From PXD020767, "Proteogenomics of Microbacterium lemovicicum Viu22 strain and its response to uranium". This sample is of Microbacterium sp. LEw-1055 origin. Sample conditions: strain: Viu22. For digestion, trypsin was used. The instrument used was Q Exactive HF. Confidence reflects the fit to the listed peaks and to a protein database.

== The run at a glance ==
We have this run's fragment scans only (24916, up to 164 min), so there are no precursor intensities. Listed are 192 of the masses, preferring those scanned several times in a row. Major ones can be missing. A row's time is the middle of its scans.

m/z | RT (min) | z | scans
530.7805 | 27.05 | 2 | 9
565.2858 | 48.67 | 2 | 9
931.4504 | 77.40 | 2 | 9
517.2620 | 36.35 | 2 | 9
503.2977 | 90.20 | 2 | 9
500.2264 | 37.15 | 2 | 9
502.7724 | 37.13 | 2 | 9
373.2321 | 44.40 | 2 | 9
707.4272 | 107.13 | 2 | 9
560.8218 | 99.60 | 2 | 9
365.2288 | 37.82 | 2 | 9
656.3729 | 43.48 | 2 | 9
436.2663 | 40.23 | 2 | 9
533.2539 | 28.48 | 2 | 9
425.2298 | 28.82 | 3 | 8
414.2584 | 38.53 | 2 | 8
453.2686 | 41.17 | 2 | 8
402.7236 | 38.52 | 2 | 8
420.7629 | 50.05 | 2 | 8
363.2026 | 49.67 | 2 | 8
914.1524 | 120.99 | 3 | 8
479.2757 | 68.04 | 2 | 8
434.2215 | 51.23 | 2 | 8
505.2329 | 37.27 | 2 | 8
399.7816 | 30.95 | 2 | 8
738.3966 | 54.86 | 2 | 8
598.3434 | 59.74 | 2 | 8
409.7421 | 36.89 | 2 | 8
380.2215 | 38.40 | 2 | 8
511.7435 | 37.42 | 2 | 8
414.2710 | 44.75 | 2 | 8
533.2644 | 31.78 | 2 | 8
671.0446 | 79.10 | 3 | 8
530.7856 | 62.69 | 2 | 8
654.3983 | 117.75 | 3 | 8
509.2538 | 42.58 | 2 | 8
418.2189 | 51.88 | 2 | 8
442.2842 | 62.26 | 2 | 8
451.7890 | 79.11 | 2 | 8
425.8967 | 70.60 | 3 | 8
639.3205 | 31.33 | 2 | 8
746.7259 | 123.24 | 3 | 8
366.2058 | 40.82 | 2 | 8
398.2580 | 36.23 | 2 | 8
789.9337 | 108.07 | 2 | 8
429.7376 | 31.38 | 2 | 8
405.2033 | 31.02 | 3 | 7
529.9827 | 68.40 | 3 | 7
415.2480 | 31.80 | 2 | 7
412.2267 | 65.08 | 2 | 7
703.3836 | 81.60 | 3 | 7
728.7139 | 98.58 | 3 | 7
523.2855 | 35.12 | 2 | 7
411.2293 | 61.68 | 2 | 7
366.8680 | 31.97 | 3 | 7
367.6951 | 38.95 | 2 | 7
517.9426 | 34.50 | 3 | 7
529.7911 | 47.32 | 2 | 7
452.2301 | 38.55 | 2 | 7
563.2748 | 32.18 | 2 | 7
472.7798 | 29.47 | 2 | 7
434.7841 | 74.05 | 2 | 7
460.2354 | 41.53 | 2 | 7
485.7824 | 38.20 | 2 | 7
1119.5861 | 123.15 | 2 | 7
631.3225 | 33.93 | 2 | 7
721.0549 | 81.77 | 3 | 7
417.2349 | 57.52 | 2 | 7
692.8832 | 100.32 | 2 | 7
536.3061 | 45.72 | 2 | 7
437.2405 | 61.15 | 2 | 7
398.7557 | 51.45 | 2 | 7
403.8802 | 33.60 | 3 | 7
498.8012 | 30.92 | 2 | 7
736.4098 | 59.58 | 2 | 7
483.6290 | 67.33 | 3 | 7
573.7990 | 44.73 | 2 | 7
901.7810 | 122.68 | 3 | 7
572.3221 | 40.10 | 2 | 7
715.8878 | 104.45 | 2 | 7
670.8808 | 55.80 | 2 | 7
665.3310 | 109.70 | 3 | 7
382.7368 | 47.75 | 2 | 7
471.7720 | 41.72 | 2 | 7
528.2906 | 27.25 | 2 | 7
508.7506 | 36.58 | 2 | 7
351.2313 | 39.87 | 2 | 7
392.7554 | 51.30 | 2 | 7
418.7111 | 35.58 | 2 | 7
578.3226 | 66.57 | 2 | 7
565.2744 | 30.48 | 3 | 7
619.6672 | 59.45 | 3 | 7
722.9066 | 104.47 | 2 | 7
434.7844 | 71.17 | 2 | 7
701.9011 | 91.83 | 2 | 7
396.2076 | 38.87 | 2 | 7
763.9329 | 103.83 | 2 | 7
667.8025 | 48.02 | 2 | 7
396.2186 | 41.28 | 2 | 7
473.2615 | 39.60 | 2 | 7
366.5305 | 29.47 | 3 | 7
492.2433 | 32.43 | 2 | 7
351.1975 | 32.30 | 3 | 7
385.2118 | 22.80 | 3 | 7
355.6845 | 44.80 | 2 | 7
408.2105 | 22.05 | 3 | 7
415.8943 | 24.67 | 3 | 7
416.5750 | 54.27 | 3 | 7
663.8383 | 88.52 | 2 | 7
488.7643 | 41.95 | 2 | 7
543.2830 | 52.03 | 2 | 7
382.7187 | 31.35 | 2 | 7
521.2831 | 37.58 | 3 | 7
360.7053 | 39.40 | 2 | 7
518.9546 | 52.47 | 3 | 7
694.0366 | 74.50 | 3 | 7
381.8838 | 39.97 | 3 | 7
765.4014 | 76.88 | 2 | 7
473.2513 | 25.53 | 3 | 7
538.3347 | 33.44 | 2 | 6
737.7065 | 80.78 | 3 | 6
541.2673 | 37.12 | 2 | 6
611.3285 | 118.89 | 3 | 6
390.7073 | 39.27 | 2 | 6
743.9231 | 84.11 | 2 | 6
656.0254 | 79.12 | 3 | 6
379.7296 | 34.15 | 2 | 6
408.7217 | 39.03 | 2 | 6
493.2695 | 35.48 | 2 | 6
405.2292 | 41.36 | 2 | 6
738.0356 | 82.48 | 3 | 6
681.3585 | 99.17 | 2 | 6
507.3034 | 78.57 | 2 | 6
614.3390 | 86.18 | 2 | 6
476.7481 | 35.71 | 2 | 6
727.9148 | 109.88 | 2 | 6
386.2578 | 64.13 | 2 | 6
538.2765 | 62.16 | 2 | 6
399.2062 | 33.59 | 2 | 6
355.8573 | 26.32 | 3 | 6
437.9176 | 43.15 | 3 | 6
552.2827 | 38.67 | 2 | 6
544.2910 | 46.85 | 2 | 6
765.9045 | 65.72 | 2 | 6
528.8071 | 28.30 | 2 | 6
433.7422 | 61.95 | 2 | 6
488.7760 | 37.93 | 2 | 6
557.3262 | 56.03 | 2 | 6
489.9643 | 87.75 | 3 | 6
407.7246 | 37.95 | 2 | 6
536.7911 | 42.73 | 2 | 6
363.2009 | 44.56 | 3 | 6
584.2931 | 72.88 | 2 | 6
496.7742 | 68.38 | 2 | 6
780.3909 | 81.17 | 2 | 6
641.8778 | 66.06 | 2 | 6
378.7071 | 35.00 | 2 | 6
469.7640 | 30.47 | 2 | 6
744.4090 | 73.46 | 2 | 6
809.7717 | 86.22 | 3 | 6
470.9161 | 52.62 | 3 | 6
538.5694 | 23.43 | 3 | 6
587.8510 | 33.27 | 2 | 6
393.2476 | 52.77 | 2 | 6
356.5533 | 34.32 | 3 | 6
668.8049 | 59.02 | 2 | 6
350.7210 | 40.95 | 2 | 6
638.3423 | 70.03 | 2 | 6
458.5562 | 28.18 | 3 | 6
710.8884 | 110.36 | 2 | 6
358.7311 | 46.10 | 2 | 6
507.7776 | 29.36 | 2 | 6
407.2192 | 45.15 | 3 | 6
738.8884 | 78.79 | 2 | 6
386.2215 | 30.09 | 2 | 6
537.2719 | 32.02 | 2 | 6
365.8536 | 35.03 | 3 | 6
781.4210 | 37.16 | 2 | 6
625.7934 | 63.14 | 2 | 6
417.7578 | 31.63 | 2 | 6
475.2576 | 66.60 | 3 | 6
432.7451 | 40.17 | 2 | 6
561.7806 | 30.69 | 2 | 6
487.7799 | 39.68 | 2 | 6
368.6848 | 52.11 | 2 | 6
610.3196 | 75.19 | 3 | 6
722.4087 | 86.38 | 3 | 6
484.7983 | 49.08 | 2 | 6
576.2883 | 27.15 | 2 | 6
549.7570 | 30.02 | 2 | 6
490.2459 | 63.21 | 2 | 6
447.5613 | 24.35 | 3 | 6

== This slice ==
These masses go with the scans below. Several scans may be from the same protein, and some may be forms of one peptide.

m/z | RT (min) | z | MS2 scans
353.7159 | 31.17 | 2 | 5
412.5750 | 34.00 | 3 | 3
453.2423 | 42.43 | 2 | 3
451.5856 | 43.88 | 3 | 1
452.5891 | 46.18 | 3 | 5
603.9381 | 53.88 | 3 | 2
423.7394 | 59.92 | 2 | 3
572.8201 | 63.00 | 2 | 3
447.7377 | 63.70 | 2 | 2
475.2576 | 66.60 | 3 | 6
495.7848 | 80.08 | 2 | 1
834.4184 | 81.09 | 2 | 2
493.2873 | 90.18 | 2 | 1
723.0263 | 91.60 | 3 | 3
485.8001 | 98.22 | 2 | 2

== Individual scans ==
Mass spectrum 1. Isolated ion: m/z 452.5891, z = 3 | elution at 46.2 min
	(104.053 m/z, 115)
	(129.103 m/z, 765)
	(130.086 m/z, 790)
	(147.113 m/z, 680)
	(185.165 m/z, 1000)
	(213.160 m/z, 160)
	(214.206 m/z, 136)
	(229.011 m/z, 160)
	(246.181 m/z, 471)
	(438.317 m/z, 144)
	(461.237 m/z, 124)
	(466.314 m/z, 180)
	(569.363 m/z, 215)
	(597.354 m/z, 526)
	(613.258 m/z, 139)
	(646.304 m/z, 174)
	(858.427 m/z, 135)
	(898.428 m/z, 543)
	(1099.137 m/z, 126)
Interpretation: RIPVMIGGAGEQK
Est. probability: 90%
Not ruled out: VIVSVPREDDVK, 5%
More than one peptide fits the precursor and some of the fragments.
Annotated peaks (first sequence): immonium M = 104.053 | y1-18 = 129.103 | y1-17 = 130.086 | y1 = 147.113 | a4 = 438.317 | y4 = 461.237 | b4 = 466.314 | a5 = 569.363 | b5 = 597.354

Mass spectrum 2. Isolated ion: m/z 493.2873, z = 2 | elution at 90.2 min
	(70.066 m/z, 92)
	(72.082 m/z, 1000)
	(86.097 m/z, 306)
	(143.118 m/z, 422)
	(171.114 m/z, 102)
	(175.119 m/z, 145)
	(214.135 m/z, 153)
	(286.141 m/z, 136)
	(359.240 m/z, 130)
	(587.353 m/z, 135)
Interpretation: VADILDALR
Est. probability: 99%
Not ruled out: none
Annotated peaks: immonium V = 72.082 | immonium L/I = 86.097 | a2 = 143.118 | b2 = 171.114 | y1 = 175.119 | b3 = 286.141 | y3 = 359.240 | y5 = 587.353

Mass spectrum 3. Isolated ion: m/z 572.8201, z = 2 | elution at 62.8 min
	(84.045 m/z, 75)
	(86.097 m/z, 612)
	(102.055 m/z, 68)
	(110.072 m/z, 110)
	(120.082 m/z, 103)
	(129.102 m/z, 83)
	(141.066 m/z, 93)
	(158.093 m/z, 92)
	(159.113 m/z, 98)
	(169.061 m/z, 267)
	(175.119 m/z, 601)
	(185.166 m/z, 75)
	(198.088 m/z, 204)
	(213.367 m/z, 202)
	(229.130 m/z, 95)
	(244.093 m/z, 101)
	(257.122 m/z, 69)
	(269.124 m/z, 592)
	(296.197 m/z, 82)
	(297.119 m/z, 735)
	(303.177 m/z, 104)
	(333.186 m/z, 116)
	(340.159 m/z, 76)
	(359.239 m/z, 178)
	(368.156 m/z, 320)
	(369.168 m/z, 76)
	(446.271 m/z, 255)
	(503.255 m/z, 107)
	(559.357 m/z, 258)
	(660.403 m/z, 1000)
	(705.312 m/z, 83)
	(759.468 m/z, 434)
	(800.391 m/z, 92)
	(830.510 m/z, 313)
Interpretation: EGGAAVTLLSAR
Est. probability: 99%
Not ruled out: none
Annotated peaks: immonium E-18 = 84.045 | immonium L/I = 86.097 | a1 = 102.055 | y1-17 = 158.093 | b2-18 = 169.061 | y1 = 175.119 | y2-17 = 229.130 | b3 = 244.093 | int(GGAA) = 257.122 | b4-18 = 297.119 | y3 = 333.186 | b5-18 = 368.156 | y4 = 446.271 | y5 = 559.357 | y6 = 660.403 | y7 = 759.468 | y8 = 830.510

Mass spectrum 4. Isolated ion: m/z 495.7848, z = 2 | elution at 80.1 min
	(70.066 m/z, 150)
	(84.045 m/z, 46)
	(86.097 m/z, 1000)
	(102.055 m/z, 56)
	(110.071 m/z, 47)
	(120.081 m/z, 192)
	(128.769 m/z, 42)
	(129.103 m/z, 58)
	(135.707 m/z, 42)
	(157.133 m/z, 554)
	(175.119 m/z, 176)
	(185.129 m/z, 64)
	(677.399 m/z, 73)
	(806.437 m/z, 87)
Interpretation: ALEEIFIR
Est. probability: 90%
Not ruled out: none
From: DNA 3'-5' helicase (PWF71_04700, A0AAJ5VD16, Microbacterium maritypicum)
Annotated peaks: immonium E-18 = 84.045 | immonium L/I = 86.097 | immonium E = 102.055 | immonium F = 120.081 | a2 = 157.133 | y1 = 175.119 | b2 = 185.129 | y5 = 677.399 | y6 = 806.437

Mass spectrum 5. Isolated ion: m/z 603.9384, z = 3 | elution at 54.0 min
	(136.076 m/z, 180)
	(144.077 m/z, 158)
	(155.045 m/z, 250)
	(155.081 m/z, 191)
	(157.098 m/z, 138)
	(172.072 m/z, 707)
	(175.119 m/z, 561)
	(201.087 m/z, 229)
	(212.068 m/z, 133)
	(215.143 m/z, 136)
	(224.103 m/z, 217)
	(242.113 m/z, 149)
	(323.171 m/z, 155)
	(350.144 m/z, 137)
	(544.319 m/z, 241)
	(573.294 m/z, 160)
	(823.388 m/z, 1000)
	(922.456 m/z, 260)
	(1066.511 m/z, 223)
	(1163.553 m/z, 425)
Interpretation: NGGTMADPGSVSYNFHR
Est. probability: 90%
Not ruled out: none
Annotated peaks: immonium Y = 136.076 | a2 = 144.077 | b2-17 = 155.045 | int(PG) = 155.081 | b2 = 172.072 | y1 = 175.119 | b3-17 = 212.068 | int(PGS-18) = 224.103 | int(PGS) = 242.113 | y4 = 573.294 | y6 = 823.388 | y7 = 922.456 | y9 = 1066.511 | y10 = 1163.553

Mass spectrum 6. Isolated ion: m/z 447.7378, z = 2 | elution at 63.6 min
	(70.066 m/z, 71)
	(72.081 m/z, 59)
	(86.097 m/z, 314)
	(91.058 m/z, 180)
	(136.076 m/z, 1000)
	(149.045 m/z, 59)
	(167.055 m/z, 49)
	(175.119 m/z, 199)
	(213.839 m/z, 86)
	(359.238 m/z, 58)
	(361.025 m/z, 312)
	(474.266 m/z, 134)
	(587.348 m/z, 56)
Interpretation: SGYLDALR
Est. probability: 99%
Not ruled out: none
From: DNA 3'-5' helicase (PWF71_04700, A0AAJ5VD16, Microbacterium maritypicum)
Annotated peaks: immonium L/I = 86.097 | immonium Y = 136.076 | y1 = 175.119 | y3 = 359.238 | y4 = 474.266 | y5 = 587.348

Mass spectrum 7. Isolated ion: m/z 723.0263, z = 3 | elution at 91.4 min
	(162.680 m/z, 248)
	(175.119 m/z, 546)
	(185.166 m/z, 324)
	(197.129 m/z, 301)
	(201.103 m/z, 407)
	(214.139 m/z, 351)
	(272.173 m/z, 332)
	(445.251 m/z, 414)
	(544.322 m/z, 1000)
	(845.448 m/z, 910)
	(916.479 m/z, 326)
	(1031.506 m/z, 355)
Interpretation: WKDYSTLEIDASDVVGNVR
Est. probability: 90%
Not ruled out: none
Annotated peaks: y1 = 175.119 | y4 = 445.251 | y5 = 544.322 | y8 = 845.448 | y9 = 916.479 | y10 = 1031.506

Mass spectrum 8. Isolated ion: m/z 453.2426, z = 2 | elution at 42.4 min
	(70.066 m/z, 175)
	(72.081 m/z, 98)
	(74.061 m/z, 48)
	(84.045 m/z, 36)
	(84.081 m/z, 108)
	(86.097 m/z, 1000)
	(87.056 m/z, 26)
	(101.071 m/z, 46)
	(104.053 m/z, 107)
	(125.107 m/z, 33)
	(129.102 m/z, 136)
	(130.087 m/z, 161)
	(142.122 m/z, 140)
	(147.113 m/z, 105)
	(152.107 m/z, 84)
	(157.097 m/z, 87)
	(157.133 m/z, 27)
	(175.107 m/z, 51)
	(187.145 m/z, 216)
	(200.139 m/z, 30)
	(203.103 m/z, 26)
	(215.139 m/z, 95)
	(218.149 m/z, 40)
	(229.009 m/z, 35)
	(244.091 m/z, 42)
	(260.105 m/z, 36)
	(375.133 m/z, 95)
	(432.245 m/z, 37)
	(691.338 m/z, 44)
Interpretation: LTMQDVAK
Est. probability: 99%
Not ruled out: none
From: Transcriptional regulatory protein PdtaR (NS220_00490, A0A147F1Q7, Microbacterium testaceum)
Annotated peaks: immonium V = 72.081 | immonium T = 74.061 | immonium Q-17 = 84.045 | immonium K-17 = 84.081 | immonium L/I = 86.097 | immonium Q = 101.071 | immonium M = 104.053 | y1-18 = 129.102 | y1-17 = 130.087 | y1 = 147.113 | a2 = 187.145 | y2-18 = 200.139 | b2 = 215.139 | y2 = 218.149 | int(QD) = 244.091 | int(MQ) = 260.105 | int(MQD) = 375.133 | y4 = 432.245 | y6 = 691.338

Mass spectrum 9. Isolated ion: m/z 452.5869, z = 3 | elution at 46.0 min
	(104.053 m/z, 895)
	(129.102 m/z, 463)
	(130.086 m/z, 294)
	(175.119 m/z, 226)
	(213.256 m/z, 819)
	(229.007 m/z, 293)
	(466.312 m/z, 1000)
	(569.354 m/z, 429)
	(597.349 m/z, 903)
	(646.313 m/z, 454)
Interpretation: RIPVMIGGAGEQK
Est. probability: 90%
Not ruled out: none
Annotated peaks: immonium M = 104.053 | y1-18 = 129.102 | y1-17 = 130.086 | b3-18^2+ = 175.119 | b4 = 466.312 | b5 = 597.349 | y7 = 646.313

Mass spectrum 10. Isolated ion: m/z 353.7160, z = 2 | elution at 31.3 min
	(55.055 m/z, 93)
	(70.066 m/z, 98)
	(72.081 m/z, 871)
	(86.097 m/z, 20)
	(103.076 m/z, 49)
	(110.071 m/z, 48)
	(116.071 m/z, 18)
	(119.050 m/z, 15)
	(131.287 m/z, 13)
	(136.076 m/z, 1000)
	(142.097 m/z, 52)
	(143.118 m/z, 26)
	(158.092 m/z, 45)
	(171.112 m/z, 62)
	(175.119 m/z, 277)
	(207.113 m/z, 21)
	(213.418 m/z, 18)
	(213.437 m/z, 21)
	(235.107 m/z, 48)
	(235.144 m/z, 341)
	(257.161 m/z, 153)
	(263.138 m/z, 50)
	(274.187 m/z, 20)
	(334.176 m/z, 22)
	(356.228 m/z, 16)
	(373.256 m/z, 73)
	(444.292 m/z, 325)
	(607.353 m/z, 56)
Interpretation: no reliable match

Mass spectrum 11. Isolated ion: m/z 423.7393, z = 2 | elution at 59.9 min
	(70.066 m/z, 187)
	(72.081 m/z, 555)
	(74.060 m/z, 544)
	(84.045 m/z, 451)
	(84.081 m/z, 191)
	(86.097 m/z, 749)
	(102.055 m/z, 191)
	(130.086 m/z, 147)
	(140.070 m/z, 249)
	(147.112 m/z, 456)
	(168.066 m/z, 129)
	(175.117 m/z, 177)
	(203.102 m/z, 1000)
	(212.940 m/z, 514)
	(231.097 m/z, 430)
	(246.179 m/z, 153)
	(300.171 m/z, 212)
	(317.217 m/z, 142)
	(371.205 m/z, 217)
Interpretation: TELWAVK
Est. probability: 95%
Not ruled out: none
From: Glucose-6-phosphate dehydrogenase (MTE01_21290, A0A4Y3QLQ3, Microbacterium testaceum)
Annotated peaks: immonium V = 72.081 | a1 = 74.060 | immonium E-18 = 84.045 | immonium K-17 = 84.081 | immonium L/I = 86.097 | immonium E = 102.055 | y1-17 = 130.086 | y1 = 147.112 | a2 = 203.102 | b2 = 231.097 | y2 = 246.179 | int(LW) = 300.171 | y3 = 317.217 | int(LWA) = 371.205

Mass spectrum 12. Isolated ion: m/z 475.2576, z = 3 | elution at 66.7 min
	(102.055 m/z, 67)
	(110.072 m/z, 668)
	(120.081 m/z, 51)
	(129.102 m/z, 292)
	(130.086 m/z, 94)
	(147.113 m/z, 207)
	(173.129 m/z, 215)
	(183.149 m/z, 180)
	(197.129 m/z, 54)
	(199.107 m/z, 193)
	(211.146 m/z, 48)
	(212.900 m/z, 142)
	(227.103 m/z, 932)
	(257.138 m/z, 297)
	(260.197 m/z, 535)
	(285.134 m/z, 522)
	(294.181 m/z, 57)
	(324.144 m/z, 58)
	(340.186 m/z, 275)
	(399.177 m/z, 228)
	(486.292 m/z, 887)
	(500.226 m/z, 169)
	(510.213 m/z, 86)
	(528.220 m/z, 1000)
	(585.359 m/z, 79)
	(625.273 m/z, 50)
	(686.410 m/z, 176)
Interpretation: HFGGEPLTVPEIK
Est. probability: 99%
Not ruled out: none
Annotated peaks: immonium E = 102.055 | immonium H = 110.072 | immonium F = 120.081 | y1-18 = 129.102 | y1-17 = 130.086 | y1 = 147.113 | int(PL-28) = 183.149 | int(VP) = 197.129 | int(EP-28) = 199.107 | int(PL) = 211.146 | int(EP) = 227.103 | a2 = 257.138 | y2 = 260.197 | b2 = 285.134 | b3-18 = 324.144 | int(EPL) = 340.186 | b4 = 399.177 | y4 = 486.292 | a5 = 500.226 | b5-18 = 510.213 | b5 = 528.220 | y5 = 585.359 | b6 = 625.273 | y6 = 686.410

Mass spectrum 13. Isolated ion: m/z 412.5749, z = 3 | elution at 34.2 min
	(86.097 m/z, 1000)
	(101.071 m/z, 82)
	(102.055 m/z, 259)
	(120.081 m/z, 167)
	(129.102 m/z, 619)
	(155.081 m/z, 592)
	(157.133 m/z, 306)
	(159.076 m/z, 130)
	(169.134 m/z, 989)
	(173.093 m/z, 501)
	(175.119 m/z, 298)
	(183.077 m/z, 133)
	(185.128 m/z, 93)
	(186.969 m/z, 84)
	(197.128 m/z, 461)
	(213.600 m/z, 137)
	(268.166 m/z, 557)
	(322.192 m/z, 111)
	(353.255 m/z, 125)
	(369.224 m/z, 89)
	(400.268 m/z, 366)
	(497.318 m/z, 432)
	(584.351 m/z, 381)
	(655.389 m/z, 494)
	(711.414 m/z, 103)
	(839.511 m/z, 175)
Interpretation: EAPVALASPPRK
Est. probability: 90%
Not ruled out: none
Annotated peaks: immonium L/I = 86.097 | a1 = 102.055 | y1-18 = 129.102 | int(AL-28) = 157.133 | int(AS) = 159.076 | int(PV-28) = 169.134 | a2 = 173.093 | b2-18 = 183.077 | int(AL) = 185.128 | int(PV) = 197.128 | int(APV) = 268.166 | y3 = 400.268 | y4 = 497.318 | y5 = 584.351 | y6 = 655.389 | y8 = 839.511

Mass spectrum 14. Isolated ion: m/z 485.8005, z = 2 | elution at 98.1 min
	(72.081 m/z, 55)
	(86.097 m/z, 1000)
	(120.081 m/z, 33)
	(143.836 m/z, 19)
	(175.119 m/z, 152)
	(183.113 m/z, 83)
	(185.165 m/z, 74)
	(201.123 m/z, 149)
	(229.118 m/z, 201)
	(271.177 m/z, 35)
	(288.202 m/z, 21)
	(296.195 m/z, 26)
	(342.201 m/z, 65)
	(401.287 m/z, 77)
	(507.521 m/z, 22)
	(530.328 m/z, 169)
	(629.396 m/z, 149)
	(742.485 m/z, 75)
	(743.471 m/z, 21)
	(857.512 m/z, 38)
Interpretation: LDIVEILR
Est. probability: 99%
Not ruled out: none
From: Transcriptional regulatory protein PdtaR (NS220_00490, A0A147F1Q7, Microbacterium testaceum)
Annotated peaks: immonium V = 72.081 | immonium L/I = 86.097 | y1 = 175.119 | a2 = 201.123 | b2 = 229.118 | y2-17 = 271.177 | y2 = 288.202 | b3 = 342.201 | y3 = 401.287 | y4 = 530.328 | y5 = 629.396 | y6 = 742.485 | y7 = 857.512

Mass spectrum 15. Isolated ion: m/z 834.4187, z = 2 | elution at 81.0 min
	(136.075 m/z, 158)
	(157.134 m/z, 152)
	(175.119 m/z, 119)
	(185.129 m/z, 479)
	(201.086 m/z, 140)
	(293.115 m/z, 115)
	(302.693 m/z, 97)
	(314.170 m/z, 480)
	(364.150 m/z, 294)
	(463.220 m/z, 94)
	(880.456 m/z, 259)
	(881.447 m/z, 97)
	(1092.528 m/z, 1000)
Interpretation: IAEYVPDQSFTLER
Est. probability: 90%
Not ruled out: none
Annotated peaks: immonium Y = 136.075 | a2 = 157.134 | y1 = 175.119 | b2 = 185.129 | int(AE) = 201.086 | int(EY) = 293.115 | b3 = 314.170 | int(AEY) = 364.150 | int(AEYV) = 463.220 | y7 = 880.456 | y9 = 1092.528

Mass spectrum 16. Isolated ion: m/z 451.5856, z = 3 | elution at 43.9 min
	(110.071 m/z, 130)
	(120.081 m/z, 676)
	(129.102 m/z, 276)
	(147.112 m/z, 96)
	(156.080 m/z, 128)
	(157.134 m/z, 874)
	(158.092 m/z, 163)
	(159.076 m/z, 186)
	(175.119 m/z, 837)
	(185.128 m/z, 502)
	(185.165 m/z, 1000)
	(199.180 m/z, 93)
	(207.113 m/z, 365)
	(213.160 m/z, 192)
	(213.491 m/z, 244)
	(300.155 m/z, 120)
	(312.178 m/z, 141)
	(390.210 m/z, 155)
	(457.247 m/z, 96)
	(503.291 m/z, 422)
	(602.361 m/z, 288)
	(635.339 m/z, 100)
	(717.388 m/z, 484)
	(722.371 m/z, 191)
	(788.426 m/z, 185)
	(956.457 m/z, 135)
Interpretation: VIIASFSSHVHR
Est. probability: 99%
Not ruled out: none
Annotated peaks: immonium H = 110.071 | immonium F = 120.081 | y1-17 = 158.092 | int(AS) = 159.076 | y1 = 175.119 | a2 = 185.165 | b2 = 213.160 | y2 = 312.178 | y5 = 635.339 | y6 = 722.371
Likely interfering peptide: IADVLSQR [z=2] - b2 = 185.128 | b3 = 300.155 | y3 = 390.210 | y4 = 503.291 | y5 = 602.361 | y6 = 717.388 | y7 = 788.426

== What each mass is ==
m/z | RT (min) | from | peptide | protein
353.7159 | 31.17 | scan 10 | no label | -
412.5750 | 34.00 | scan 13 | EAPVALASPPRK | -
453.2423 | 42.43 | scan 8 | LTMQDVAK | Transcriptional regulatory protein PdtaR (A0A147F1Q7)
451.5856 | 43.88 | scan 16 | VIIASFSSHVHR | -
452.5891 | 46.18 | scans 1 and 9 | RIPVMIGGAGEQK | -
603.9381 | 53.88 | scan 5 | NGGTMADPGSVSYNFHR | -
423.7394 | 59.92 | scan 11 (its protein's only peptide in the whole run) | TELWAVK | Glucose-6-phosphate dehydrogenase (A0A4Y3QLQ3) (rests on one peptide)
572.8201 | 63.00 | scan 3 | EGGAAVTLLSAR | -
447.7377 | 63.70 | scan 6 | SGYLDALR | DNA 3'-5' helicase (A0AAJ5VD16)
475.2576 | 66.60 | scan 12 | HFGGEPLTVPEIK | -
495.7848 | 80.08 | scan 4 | ALEEIFIR | DNA 3'-5' helicase (A0AAJ5VD16)
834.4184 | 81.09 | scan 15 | IAEYVPDQSFTLER | -
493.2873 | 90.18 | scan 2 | VADILDALR | -
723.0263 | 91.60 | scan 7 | WKDYSTLEIDASDVVGNVR | -
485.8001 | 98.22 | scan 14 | LDIVEILR | Transcriptional regulatory protein PdtaR (A0A147F1Q7)

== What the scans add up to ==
- Scans 4 and 6: 2 peptides of DNA 3'-5' helicase (PWF71_04700, A0AAJ5VD16, Microbacterium maritypicum). These scans cover residues 417-424 and 550-557 of its 824 residues.
- Scans 8 and 14: 2 peptides of Transcriptional regulatory protein PdtaR (NS220_00490, A0A147F1Q7, Microbacterium testaceum). These scans cover residues 29-36 and 188-195 of its 206 residues.